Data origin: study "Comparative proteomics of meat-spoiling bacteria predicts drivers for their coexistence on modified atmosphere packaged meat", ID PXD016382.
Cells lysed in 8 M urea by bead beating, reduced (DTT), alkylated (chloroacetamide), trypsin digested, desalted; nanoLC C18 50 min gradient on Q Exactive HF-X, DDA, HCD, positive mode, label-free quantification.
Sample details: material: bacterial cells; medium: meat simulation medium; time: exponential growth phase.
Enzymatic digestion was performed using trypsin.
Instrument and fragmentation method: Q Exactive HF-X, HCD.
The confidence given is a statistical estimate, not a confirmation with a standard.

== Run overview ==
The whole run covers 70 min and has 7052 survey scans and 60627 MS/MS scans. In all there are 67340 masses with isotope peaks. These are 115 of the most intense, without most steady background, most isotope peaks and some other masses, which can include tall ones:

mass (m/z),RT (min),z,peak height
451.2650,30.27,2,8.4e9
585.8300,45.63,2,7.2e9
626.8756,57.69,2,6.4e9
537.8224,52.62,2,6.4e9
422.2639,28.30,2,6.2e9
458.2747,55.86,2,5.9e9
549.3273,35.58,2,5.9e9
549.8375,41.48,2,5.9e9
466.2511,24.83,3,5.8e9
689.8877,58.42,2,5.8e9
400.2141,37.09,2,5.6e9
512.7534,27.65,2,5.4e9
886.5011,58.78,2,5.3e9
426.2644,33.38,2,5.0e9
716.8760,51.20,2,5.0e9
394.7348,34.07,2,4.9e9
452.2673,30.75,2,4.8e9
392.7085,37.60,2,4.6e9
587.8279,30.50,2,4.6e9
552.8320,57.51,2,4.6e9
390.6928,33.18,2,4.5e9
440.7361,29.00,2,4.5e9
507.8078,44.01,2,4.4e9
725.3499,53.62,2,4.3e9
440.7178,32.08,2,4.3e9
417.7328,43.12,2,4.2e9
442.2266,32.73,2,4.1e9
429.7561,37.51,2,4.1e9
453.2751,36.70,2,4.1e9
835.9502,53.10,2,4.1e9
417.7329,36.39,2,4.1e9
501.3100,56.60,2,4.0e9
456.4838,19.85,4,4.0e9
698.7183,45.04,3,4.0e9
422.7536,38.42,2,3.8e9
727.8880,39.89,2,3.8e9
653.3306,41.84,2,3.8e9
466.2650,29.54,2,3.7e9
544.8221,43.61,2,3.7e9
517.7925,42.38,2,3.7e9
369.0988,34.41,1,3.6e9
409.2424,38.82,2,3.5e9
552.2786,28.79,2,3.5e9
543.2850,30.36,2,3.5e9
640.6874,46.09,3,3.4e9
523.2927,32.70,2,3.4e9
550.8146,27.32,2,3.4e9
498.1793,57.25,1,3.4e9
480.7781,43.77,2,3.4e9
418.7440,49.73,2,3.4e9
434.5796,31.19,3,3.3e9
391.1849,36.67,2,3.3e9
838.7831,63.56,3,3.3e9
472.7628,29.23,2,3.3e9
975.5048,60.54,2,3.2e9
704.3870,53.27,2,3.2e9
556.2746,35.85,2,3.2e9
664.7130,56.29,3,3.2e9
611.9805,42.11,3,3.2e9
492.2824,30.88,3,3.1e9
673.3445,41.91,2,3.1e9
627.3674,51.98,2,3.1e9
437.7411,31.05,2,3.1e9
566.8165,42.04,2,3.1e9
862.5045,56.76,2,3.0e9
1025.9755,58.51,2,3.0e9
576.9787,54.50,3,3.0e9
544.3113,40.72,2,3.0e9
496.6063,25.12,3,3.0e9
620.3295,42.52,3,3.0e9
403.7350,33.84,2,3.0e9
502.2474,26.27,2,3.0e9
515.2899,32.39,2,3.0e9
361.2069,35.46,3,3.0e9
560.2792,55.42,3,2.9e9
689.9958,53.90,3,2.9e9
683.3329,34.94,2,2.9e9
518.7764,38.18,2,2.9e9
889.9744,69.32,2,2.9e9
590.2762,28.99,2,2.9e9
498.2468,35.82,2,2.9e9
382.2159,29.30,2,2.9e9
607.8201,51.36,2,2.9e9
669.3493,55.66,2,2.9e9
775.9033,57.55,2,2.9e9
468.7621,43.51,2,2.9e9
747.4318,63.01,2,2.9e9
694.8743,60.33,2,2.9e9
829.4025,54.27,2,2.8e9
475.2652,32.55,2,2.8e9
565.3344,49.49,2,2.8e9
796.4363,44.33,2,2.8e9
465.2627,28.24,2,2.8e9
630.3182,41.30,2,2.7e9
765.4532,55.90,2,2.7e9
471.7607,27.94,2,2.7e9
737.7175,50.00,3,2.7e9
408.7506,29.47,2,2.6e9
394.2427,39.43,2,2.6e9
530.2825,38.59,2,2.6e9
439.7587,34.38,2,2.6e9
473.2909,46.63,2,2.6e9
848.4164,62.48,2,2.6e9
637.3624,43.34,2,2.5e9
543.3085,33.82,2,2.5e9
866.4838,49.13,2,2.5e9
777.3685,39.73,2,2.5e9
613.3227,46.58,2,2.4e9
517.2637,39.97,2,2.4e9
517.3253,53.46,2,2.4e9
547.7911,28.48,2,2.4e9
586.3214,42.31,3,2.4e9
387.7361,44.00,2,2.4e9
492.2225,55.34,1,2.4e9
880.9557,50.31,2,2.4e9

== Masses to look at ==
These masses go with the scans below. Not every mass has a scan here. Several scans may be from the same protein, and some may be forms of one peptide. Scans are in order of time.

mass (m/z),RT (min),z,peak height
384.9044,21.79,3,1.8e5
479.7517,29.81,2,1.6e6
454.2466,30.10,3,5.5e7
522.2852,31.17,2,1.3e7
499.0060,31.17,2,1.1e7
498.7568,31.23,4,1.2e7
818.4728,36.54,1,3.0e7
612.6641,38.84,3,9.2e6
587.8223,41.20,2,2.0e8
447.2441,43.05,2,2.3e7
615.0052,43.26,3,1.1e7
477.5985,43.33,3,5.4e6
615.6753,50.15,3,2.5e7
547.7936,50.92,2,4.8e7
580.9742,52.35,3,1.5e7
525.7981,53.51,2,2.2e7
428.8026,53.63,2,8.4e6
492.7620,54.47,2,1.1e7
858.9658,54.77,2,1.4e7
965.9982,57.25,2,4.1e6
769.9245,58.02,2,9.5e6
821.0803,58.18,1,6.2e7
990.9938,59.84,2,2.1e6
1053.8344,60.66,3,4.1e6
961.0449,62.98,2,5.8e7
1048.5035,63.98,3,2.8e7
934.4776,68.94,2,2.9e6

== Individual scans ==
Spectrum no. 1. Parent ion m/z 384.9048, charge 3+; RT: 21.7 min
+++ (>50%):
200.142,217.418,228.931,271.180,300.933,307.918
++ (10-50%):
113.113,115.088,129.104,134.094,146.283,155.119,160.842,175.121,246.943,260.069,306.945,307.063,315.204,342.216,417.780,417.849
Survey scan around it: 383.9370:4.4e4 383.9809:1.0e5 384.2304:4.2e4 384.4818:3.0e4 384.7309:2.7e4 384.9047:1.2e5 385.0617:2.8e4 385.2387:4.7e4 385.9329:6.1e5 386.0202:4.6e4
Assignment: none found

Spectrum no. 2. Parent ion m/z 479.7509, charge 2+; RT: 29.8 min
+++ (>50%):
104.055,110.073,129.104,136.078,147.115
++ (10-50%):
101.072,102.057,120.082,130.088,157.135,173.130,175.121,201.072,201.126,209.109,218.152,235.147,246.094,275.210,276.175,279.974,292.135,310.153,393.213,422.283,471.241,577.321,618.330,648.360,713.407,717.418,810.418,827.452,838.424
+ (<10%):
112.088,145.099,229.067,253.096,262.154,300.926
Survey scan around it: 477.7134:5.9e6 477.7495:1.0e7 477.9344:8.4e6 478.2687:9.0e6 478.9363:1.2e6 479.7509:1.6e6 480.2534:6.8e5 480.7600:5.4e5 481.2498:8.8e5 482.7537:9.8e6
Assignment: MNYQFKK - 0.99
From: Uncharacterized protein (KII88_01165, A0AB35FWU0)
Fragment assignments: 129.104: y1-H2O | 104.055: immonium M | 147.115: y1 | 136.078: immonium Y | 827.452: y6 | 130.088: y1-NH3 | 713.407: y5 | 246.094: b2 | 471.241: parent-NH3(2+) | 101.072: immonium Q | 120.082: immonium F | 422.283: y3 | 275.210: y2 | 276.175: int. FK | 292.135: int. YQ | 810.418: y6-NH3 | 229.067: b2-NH3

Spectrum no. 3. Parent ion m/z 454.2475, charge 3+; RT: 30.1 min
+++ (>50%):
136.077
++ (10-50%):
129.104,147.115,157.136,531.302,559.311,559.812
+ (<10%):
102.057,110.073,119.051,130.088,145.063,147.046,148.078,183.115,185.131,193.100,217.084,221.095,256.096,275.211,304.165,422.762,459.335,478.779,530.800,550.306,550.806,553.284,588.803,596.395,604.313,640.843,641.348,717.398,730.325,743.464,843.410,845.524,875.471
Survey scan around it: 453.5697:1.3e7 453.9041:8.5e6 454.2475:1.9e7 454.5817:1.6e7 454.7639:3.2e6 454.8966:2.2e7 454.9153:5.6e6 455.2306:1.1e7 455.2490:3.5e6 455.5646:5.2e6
Assignment: ALATESAIGKDER - 0.90
From: Uncharacterized protein (KII88_01165, A0AB35FWU0)
Fragment assignments: 157.136: a2 | 304.165: y2 | 185.131: b2 | 588.803: y11(2+) | 604.313: y5 | 717.398: y6 | 102.057: immonium E | 553.284: y10(2+) | 875.471: y8

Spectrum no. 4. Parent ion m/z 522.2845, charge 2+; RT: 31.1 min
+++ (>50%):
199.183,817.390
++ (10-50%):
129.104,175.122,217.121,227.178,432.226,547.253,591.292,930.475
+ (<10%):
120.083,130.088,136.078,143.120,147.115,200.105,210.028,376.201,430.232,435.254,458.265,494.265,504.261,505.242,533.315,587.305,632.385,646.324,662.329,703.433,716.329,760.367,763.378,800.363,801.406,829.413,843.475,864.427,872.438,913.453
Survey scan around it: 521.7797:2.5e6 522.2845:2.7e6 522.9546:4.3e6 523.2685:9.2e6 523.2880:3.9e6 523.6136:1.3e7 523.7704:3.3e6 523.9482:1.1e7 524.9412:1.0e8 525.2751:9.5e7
Assignment: IIGNVDQER - 0.99
From: LssY C-terminal domain-containing protein (KII88_06030, A0AB35FZW0)
Fragment assignments: 817.390: y7 | 199.183: a2 | 227.178: b2 | 930.475: y8 | 547.253: y4 | 432.226: y3 | 175.122: y1 | 646.324: y5 | 760.367: y6 | 800.363: y7-NH3 | 913.453: y8-NH3
Likely interfering peptide: KLGAYVATTASQSNR (3+, m/z 522.95): 376.201: y3 | 504.261: y4 | 533.315: b5 | 591.292: y5 | 632.385: b6 | 662.329: y6 | 763.378: y7 | 864.427: y8

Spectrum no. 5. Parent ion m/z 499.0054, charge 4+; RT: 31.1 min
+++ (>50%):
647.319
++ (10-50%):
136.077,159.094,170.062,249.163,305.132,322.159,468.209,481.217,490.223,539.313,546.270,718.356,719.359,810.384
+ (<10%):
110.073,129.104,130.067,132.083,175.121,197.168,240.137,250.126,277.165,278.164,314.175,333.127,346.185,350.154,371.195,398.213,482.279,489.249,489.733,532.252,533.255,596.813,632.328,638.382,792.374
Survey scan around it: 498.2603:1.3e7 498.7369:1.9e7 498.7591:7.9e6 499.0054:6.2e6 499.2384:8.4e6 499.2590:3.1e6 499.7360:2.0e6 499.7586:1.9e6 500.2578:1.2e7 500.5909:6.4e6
Assignment: DKKPDSEPENDVVGHGLR via the M+1 peak - 0.75; another sequence or form - 0.25
From: Uncharacterized protein (KII88_01165, A0AB35FWU0), if the peptide is right
Fragment assignments: 539.313: y5 | 398.213: y11(3+) | 175.121: y1 | 596.813: y11(2+) | 638.382: y6 | 110.073: immonium H

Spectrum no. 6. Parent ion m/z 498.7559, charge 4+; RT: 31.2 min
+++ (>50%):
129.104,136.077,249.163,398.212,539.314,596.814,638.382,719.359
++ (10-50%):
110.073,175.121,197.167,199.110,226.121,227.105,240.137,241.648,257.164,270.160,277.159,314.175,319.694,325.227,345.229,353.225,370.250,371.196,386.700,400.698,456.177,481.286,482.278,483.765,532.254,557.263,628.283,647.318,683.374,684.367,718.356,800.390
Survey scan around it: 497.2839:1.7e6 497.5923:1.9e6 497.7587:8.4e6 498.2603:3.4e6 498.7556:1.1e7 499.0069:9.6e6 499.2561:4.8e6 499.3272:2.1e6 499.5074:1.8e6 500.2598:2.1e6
Assignment: DKKPDSEPENDVVGHGLR - 0.90
From: Uncharacterized protein (KII88_01165, A0AB35FWU0)
Fragment assignments: 539.314: y5 | 398.212: y11(3+) | 596.814: y11(2+) | 638.382: y6 | 314.175: int. DVV | 371.196: int. DVVG | 628.283: b11(2+) | 345.229: y3 | 456.177: int. PEND | 227.105: b2-NH3 | 110.073: immonium H | 175.121: y1 | 270.160: y5(2+) | 483.765: y9(2+) | 800.390: b7 | 226.121: b2-H2O | 241.648: y4(2+) | 319.694: y6(2+) | 400.698: b7(2+)

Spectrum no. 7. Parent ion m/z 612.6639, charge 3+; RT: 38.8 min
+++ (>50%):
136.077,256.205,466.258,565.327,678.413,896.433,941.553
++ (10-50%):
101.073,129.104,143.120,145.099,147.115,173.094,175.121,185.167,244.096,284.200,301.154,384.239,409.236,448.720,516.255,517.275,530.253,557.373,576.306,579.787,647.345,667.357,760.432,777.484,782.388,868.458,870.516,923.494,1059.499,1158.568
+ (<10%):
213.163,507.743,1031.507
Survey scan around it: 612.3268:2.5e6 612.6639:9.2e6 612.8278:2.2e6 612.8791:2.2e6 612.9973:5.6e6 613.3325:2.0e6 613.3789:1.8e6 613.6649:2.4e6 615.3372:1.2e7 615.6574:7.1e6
Assignment: NRIPADDNYVLVGPHR - 0.99
From: 1-acyl-sn-glycerol-3-phosphate acyltransferase (KIJ07_06535, A0ABS7V4L1)
Fragment assignments: 678.413: y6 | 136.077: immonium Y | 466.258: y4 | 565.327: y5 | 896.433: b8 | 1059.499: b9 | 777.484: y7 | 530.253: b9(2+) | 409.236: y3 | 782.388: b7 | 1158.568: b10 | 175.121: y1 | 384.239: b3 | 448.720: b8(2+) | 185.167: int. VL-CO | 667.357: b6 | 579.787: b10(2+) | 576.306: y10-H2O(2+) | 213.163: int. VL | 1031.507: a9
Likely interfering peptide: TAQYLADNLSK (2+, m/z 612.32): 147.115: y1 | 173.094: b2 | 301.154: b3 | 647.345: y6 | 760.432: y7 | 923.494: y8

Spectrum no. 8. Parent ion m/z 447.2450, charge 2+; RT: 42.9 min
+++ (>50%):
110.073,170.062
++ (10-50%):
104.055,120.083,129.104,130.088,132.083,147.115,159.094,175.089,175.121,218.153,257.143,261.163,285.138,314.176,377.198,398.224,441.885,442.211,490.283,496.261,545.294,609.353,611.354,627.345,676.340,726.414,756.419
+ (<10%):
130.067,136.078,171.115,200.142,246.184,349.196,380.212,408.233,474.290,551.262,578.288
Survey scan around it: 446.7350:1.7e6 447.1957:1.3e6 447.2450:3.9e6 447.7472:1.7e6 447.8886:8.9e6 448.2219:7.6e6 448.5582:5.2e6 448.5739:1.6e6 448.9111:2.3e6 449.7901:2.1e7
Assignment: HFIFMAK - 0.99
From: 1-acyl-sn-glycerol-3-phosphate acyltransferase (KIJ07_06535, A0ABS7V4L1)
Fragment assignments: 110.073: immonium H | 147.115: y1 | 129.104: y1-H2O | 285.138: b2 | 120.083: immonium F | 130.088: y1-NH3 | 257.143: a2 | 545.294: b4 | 218.153: y2 | 756.419: y6 | 676.340: b5 | 609.353: y5 | 104.055: immonium M | 398.224: b3 | 261.163: int. FI | 496.261: y4 | 349.196: y3 | 380.212: b3-H2O | 408.233: int. FIF | 200.142: y2-H2O

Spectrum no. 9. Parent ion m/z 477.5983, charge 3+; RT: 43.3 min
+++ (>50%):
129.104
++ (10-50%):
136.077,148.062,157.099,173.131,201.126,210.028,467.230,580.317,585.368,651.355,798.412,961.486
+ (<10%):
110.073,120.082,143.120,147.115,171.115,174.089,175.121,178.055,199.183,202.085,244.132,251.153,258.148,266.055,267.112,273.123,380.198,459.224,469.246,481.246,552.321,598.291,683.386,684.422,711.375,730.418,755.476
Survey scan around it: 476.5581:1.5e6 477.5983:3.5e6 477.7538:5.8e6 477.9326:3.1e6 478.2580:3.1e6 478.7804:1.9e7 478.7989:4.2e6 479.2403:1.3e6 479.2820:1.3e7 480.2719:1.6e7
Assignment: VGLSLYN(deam)GQITHK - 0.75; another sequence or form - 0.25
From: LssY C-terminal domain-containing protein (KII88_06030, A0AB35FZW0), if the peptide is right
Fragment assignments: 129.104: a2 | 157.099: b2 | 136.077: immonium Y | 173.131: int. LS-CO | 201.126: int. LS | 961.486: y8 | 143.120: int. GL-CO | 110.073: immonium H | 147.115: y1 | 171.115: int. GL | 683.386: y6 | 481.246: y8(2+) | 258.148: int. GLS

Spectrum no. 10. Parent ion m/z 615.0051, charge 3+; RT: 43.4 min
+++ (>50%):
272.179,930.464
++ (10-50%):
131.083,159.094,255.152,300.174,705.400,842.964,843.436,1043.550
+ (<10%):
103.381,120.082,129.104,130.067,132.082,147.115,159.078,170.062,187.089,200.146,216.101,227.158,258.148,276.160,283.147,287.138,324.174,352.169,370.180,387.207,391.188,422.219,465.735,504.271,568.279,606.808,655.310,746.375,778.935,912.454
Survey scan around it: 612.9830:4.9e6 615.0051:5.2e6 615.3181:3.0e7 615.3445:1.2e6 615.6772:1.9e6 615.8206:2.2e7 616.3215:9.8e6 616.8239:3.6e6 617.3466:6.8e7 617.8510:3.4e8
Assignment: SAGAFPVDRENVGPSVIK - 0.90
From: 1-acyl-sn-glycerol-3-phosphate acyltransferase (KIJ07_06535, A0ABS7V4L1)
Fragment assignments: 272.179: y5(2+) | 705.400: y13(2+) | 842.964: y16(2+) | 131.083: a2 | 216.101: b3 | 778.935: y14(2+) | 159.078: b2 | 120.082: immonium F | 147.115: y1 | 287.138: b4 | 129.104: y1-H2O

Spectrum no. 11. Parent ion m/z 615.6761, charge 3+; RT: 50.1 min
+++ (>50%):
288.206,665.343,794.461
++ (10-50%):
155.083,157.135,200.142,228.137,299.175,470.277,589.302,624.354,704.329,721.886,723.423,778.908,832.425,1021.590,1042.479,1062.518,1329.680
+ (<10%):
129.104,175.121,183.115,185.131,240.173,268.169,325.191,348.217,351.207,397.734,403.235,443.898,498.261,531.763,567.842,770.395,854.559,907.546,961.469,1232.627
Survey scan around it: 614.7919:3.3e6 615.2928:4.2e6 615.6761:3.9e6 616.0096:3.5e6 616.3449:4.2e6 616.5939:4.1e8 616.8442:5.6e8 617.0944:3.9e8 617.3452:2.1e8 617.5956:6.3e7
Assignment: NNTTINFGEPIIIDRK - 0.60; another sequence or form - 0.40
From: 1-acyl-sn-glycerol-3-phosphate acyltransferase (KIJ07_06535, A0ABS7V4L1), if the peptide is right
Fragment assignments: 129.104: y1-H2O | 854.559: y7

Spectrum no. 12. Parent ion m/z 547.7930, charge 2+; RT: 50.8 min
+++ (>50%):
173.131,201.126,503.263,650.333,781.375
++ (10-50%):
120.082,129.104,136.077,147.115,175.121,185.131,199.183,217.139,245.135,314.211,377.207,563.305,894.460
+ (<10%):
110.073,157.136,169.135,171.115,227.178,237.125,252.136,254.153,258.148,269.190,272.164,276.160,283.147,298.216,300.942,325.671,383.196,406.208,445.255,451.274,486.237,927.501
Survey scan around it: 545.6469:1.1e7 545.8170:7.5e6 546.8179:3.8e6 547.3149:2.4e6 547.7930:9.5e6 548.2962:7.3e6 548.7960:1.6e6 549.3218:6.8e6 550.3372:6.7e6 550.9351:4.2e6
Assignment: SLIMFPSGSR - 0.99
From: 1-acyl-sn-glycerol-3-phosphate acyltransferase (KIJ07_06535, A0ABS7V4L1)
Fragment assignments: 503.263: y5 | 781.375: y7 | 650.333: y6 | 201.126: b2 | 173.131: a2 | 314.211: b3 | 894.460: y8 | 217.139: int. IM-CO | 245.135: int. IM | 120.082: immonium F | 175.121: y1 | 199.183: int. LI-CO | 325.671: y6(2+) | 252.136: y5(2+) | 486.237: y5-NH3 | 406.208: y4 | 445.255: b4 | 227.178: int. LI

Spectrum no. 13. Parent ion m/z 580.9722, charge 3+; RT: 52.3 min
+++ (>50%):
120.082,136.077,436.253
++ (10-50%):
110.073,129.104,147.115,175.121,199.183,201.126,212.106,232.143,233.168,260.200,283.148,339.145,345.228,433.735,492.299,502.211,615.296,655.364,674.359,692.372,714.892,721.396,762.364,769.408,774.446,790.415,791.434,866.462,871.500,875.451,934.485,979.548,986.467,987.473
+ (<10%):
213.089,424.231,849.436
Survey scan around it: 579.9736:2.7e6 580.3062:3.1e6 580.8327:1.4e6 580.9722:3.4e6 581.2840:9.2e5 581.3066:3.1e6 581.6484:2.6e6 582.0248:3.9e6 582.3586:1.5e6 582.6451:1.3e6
Assignment: FISNHYLPNYFIGR - 0.99
From: LssY C-terminal domain-containing protein (KII88_06030, A0AB35FZW0)
Fragment assignments: 120.082: immonium F | 136.077: immonium Y | 233.168: a2 | 866.462: y7 | 492.299: y4 | 345.228: y3 | 655.364: y5 | 201.126: int. IS | 762.364: b6 | 875.451: b7 | 769.408: y6 | 212.106: int. PN | 175.121: y1 | 339.145: int. SNH | 502.211: int. SNHY | 433.735: y7(2+) | 110.073: immonium H | 232.143: y2 | 979.548: y8 | 849.436: y7-NH3 | 424.231: int. YFI

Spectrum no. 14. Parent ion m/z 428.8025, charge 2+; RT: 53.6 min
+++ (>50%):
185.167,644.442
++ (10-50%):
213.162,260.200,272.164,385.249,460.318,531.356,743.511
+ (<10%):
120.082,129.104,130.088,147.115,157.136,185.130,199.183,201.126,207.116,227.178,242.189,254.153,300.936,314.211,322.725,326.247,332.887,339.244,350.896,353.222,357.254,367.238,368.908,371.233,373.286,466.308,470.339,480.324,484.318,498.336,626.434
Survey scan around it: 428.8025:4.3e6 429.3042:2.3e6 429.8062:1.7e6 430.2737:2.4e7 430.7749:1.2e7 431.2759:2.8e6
Assignment: IVIASLLK - 0.99
From: LssY C-terminal domain-containing protein (KII88_06030, A0AB35FZW0)
Fragment assignments: 185.167: a2 | 644.442: y6 | 213.162: b2 | 531.356: y5 | 743.511: y7 | 385.249: int. IASL | 460.318: y4 | 272.164: int. IAS | 260.200: y2 | 254.153: int. IAS-H2O | 147.115: y1 | 129.104: y1-H2O | 185.130: int. IA | 373.286: y3 | 201.126: int. SL | 242.189: y2-H2O | 130.088: y1-NH3 | 157.136: int. IA-CO | 314.211: y6-NH3(2+) | 626.434: y6-H2O | 484.318: b5 | 466.308: b5-H2O | 199.183: int. LL-CO | 371.233: int. VIAS | 227.178: int. LL | 322.725: y6(2+) | 326.247: b3

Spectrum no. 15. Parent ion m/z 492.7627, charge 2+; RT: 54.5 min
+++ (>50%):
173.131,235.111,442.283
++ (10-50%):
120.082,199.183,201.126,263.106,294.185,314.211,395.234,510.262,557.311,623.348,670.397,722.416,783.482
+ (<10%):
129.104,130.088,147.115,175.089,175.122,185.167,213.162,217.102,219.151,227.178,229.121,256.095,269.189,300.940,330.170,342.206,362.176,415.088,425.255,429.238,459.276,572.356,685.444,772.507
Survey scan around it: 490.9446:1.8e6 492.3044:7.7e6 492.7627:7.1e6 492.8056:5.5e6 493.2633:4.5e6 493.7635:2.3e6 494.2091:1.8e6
Assignment: DFVLDTFK - 0.99
From: LssY C-terminal domain-containing protein (KII88_06030, A0AB35FZW0)
Fragment assignments: 235.111: a2 | 722.416: y6 | 623.348: y5 | 263.106: b2 | 120.082: immonium F | 510.262: y4 | 395.234: y3 | 294.185: y2 | 185.167: int. VL-CO | 147.115: y1 | 129.104: y1-H2O | 213.162: int. VL | 330.170: int. LDT | 362.176: b3 | 130.088: y1-NH3 | 229.121: int. LD | 429.238: int. VLDT
Likely interfering peptide: SLIIDPLGR (2+, m/z 492.30): 175.122: y1 | 201.126: b2 | 314.211: b3 | 442.283: y4 | 557.311: y5 | 670.397: y6 | 783.482: y7

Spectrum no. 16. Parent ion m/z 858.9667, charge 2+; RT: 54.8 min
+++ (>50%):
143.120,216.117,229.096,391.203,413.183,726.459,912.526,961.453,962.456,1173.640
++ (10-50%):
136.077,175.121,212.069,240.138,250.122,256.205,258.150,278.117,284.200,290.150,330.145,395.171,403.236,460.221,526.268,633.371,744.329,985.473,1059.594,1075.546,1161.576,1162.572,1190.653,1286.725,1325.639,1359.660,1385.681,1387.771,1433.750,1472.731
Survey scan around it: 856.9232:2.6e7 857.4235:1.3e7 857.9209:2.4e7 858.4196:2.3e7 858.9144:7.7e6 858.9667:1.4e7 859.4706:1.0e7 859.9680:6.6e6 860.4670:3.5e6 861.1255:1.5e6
Assignment: NNTTINFGEPIIIDR - 0.90
From: 1-acyl-sn-glycerol-3-phosphate acyltransferase (KIJ07_06535, A0ABS7V4L1)
Fragment assignments: 1173.640: y10 | 912.526: y8 | 726.459: y6 | 229.096: b2 | 413.183: b4-H2O | 1059.594: y9 | 175.121: y1 | 1286.725: y11 | 1387.771: y12 | 526.268: b5-H2O | 403.236: y3 | 290.150: y2 | 330.145: b3 | 212.069: b2-NH3

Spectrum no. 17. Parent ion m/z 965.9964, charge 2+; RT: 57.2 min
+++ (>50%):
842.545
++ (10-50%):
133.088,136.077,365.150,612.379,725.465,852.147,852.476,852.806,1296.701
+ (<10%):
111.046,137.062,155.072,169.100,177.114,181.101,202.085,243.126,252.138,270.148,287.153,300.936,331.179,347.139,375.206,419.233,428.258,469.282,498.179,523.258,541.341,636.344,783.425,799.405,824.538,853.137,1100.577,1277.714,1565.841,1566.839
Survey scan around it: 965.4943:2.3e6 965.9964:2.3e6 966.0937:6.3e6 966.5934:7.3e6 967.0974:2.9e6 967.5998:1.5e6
Assignment: NSYPTAPVSTLYLFNDK via the M+1 peak - 0.90
From: LssY C-terminal domain-containing protein (KII88_06030, A0AB35FZW0)
Fragment assignments: 136.077: immonium Y | 1296.701: y11 | 365.150: b3 | 1566.839: y14 13C | 1565.841: y14 | 347.139: b3-H2O | 202.085: b2 | 783.425: y14(2+) | 1100.577: y9 | 523.258: y4 | 636.344: y5 | 799.405: y6

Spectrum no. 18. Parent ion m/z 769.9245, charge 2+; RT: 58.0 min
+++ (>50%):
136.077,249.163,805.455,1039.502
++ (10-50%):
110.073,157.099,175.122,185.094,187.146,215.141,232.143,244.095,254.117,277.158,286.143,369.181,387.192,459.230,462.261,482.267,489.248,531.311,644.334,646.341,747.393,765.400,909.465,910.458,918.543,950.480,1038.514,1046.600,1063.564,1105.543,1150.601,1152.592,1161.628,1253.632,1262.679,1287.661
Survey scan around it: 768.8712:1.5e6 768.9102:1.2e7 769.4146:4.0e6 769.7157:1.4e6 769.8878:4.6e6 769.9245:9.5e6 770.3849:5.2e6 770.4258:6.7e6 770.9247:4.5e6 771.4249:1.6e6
Assignment: IYTDGALPFVDLSK - 0.90
From: LssY C-terminal domain-containing protein (KII88_06030, A0AB35FZW0)
Fragment assignments: 805.455: y7 | 249.163: a2 | 136.077: immonium Y | 277.158: b2 | 1262.679: y12 | 918.543: y8 | 1046.600: y10 | 1161.628: y11 | 459.230: int. PFVD | 244.095: int. DGA | 462.261: y4

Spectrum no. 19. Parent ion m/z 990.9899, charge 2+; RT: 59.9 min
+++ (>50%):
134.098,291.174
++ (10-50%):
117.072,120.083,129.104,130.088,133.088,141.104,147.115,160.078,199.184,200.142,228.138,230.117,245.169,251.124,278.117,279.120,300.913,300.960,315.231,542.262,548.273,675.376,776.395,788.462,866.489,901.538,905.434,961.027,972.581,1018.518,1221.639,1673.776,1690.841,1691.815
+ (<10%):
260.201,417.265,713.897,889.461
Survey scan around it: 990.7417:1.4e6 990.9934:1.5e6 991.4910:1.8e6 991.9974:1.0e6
Assignment: not identified

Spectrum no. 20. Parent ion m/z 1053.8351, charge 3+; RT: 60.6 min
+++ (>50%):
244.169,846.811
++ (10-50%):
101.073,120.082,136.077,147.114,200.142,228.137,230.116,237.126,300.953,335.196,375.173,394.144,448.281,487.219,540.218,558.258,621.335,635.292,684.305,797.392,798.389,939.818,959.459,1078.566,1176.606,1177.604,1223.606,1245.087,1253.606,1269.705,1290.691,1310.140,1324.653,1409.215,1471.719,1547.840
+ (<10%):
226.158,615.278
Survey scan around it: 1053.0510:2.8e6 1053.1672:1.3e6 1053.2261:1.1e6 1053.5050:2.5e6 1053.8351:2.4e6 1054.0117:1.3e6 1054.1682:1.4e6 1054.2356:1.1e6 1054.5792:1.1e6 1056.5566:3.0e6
Assignment: YTQM(ox)IQDAFDQLDHEIDPNFVYVDPK via the M+2 peak - 0.40; YTQM(ox)IQDAFDQ(deam)LDHEIDPNFVYVDPK via the M+1 peak - 0.10; YTQM(ox)IQ(deam)DAFDQLDHEIDPNFVYVDPK via the M+1 peak - 0.10; another sequence or form - 0.40
From: 1-acyl-sn-glycerol-3-phosphate acyltransferase (KIJ07_06535, A0ABS7V4L1), if the peptide is right
Fragment assignments (first sequence): 244.169: y2 | 1078.566: y9 | 136.077: immonium Y | 540.218: b4 | 101.073: immonium Q | 147.114: y1 | 120.082: immonium F | 621.335: y5 | 375.173: b3-H2O | 635.292: b5-H2O | 237.126: a2 | 226.158: y2-H2O

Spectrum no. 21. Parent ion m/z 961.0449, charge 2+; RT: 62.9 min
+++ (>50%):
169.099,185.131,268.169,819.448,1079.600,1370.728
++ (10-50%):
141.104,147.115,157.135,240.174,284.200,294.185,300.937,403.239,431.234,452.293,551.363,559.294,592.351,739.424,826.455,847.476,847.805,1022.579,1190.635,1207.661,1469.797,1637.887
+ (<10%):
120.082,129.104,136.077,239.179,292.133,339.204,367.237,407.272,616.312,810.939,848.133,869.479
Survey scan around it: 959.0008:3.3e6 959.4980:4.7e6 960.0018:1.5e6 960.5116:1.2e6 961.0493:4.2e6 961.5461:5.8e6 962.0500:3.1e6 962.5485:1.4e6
Assignment: AIVPAVYQGPVSFGQLFK - 0.99
From: 1-acyl-sn-glycerol-3-phosphate acyltransferase (KIJ07_06535, A0ABS7V4L1)
Fragment assignments: 185.131: b2 | 268.169: int. VPA | 1079.600: y10 | 169.099: int. PA | 819.448: y15(2+) | 1370.728: y12 | 157.135: a2 | 1022.579: y9 | 1637.887: y15 | 826.455: y7 | 452.293: b5 | 1207.661: y11 | 559.294: int. PAVYQ | 284.200: b3 | 1190.635: y11-NH3 | 431.234: int. PAVY | 294.185: y2 | 592.351: y5 | 141.104: int. PA-CO | 1469.797: y13 | 551.363: b6 | 739.424: y6 | 147.115: y1 | 616.312: int. PAVYQG | 407.272: y3 | 292.133: int. YQ | 129.104: y1-H2O | 136.077: immonium Y | 367.237: int. VPAV | 810.939: y15-NH3(2+) | 120.082: immonium F

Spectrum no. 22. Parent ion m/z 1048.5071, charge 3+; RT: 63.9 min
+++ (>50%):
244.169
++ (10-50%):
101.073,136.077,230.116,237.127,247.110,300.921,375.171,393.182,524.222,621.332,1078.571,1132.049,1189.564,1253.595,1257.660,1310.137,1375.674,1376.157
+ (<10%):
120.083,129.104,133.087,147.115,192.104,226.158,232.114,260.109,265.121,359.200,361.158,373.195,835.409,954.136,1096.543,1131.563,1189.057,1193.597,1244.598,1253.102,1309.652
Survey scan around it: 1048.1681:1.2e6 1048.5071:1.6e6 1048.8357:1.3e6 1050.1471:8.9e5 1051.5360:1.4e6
Assignment: YTQMIQDAFDQLDHEIDPNFVYVDPK via the M+2 peak - 0.55; YTQMIQDAFDQ(deam)LDHEIDPNFVYVDPK via the M+1 peak - 0.30; another sequence or form - 0.15
From: 1-acyl-sn-glycerol-3-phosphate acyltransferase (KIJ07_06535, A0ABS7V4L1)
Fragment assignments (first sequence): 244.169: y2 | 393.182: b3 | 136.077: immonium Y | 101.073: immonium Q | 375.171: b3-H2O | 1078.571: y9 | 524.222: b4 | 1253.595: y21(2+) 13C | 237.127: a2 | 1189.564: y20(2+) 13C | 230.116: int. TQ | 621.332: y5 | 247.110: b2-H2O | 129.104: y1-H2O | 226.158: y2-H2O | 147.115: y1 | 359.200: y3 | 120.083: immonium F | 1309.652: y22(2+) | 1193.597: y10 | 265.121: b2 | 835.409: y14-H2O(2+) | 260.109: int. QM | 1131.563: y19(2+) | 1253.102: y21(2+) | 361.158: int. TQM | 232.114: int. QM-CO | 1189.057: y20(2+) | 373.195: int. QMI

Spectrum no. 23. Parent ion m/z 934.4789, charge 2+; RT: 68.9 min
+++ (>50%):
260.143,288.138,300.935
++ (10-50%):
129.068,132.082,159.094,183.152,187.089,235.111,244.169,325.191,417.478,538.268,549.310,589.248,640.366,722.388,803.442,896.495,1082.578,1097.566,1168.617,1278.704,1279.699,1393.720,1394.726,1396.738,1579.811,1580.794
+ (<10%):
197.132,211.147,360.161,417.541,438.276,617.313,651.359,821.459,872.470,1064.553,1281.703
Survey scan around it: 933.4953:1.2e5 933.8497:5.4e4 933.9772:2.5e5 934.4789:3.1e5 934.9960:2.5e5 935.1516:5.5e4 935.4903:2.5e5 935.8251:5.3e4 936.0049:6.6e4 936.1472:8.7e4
Assignment: TWWDPVWYAIAAYPK via the M+1 peak - 0.99
From: 1-acyl-sn-glycerol-3-phosphate acyltransferase (KIJ07_06535, A0ABS7V4L1)
Fragment assignments: 288.138: b2 | 260.143: a2 | 1279.699: y11 13C | 159.094: immonium W | 1278.704: y11 | 244.169: y2 | 1394.726: y12 13C | 1082.578: y9 | 549.310: y5 | 1393.720: y12 | 1579.811: y13 | 896.495: y8 | 589.248: b4 | 235.111: int. YA | 197.132: int. PV | 617.313: int. PVWYA

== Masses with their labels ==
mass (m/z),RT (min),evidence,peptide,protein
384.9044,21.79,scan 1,unknown,-
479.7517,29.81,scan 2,MNYQFKK,Uncharacterized protein (A0AB35FWU0)
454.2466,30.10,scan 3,ALATESAIGKDER,Uncharacterized protein (A0AB35FWU0)
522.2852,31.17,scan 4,IIGNVDQER,LssY C-terminal domain-containing protein (A0AB35FZW0)
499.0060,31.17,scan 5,DKKPDSEPENDVVGHGLR via the M+1 peak (uncertain),"Uncharacterized protein (A0AB35FWU0), if the peptide is right"
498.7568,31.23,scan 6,DKKPDSEPENDVVGHGLR,Uncharacterized protein (A0AB35FWU0)
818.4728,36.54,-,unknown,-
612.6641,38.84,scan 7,NRIPADDNYVLVGPHR,1-acyl-sn-glycerol-3-phosphate acyltransferase (A0ABS7V4L1)
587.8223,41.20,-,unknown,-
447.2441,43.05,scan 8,HFIFMAK,1-acyl-sn-glycerol-3-phosphate acyltransferase (A0ABS7V4L1)
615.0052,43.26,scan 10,SAGAFPVDRENVGPSVIK,1-acyl-sn-glycerol-3-phosphate acyltransferase (A0ABS7V4L1)
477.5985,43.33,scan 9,VGLSLYN(deam)GQITHK (uncertain),"LssY C-terminal domain-containing protein (A0AB35FZW0), if the peptide is right"
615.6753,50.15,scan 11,NNTTINFGEPIIIDRK (uncertain),"1-acyl-sn-glycerol-3-phosphate acyltransferase (A0ABS7V4L1), if the peptide is right"
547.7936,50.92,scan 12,SLIMFPSGSR,1-acyl-sn-glycerol-3-phosphate acyltransferase (A0ABS7V4L1)
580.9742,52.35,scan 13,FISNHYLPNYFIGR,LssY C-terminal domain-containing protein (A0AB35FZW0)
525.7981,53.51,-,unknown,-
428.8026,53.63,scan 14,IVIASLLK,LssY C-terminal domain-containing protein (A0AB35FZW0)
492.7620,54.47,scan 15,DFVLDTFK,LssY C-terminal domain-containing protein (A0AB35FZW0)
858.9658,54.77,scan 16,NNTTINFGEPIIIDR,1-acyl-sn-glycerol-3-phosphate acyltransferase (A0ABS7V4L1)
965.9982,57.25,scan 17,NSYPTAPVSTLYLFNDK via the M+1 peak,LssY C-terminal domain-containing protein (A0AB35FZW0)
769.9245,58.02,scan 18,IYTDGALPFVDLSK,LssY C-terminal domain-containing protein (A0AB35FZW0)
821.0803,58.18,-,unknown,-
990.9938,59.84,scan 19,unknown,-
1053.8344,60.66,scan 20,YTQM(ox)IQDAFDQLDHEIDPNFVYVDPK via the M+2 peak (only a guess),"1-acyl-sn-glycerol-3-phosphate acyltransferase (A0ABS7V4L1), if the peptide is right"
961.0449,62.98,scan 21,AIVPAVYQGPVSFGQLFK,1-acyl-sn-glycerol-3-phosphate acyltransferase (A0ABS7V4L1)
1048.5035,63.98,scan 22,YTQMIQDAFDQLDHEIDPNFVYVDPK via the M+2 peak (uncertain),1-acyl-sn-glycerol-3-phosphate acyltransferase (A0ABS7V4L1)
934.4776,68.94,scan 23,TWWDPVWYAIAAYPK via the M+1 peak,1-acyl-sn-glycerol-3-phosphate acyltransferase (A0ABS7V4L1)

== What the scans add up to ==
- Scans 2, 3 and 6: 3 peptides of Uncharacterized protein (KII88_01165, A0AB35FWU0). These scans cover residues 1-7 and 36-66 of its 111 residues. Scan 5 may belong here too.
- Scans 4, 13, 14, 15, 17 and 18: 6 peptides of LssY C-terminal domain-containing protein (KII88_06030, A0AB35FZW0). These scans cover residues 62-75, 121-145, 206-222 and 250-263 of its 265 residues. Scan 9 may belong here too.
- Scans 7, 8, 10, 12, 16, 21, 22 and 23: 8 peptides of 1-acyl-sn-glycerol-3-phosphate acyltransferase (KIJ07_06535, A0ABS7V4L1). These scans cover residues 28-65, 80-97, 109-118, 137-154, 156-170 and 182-207 of its 211 residues. Scans 11 and 20 may belong here too.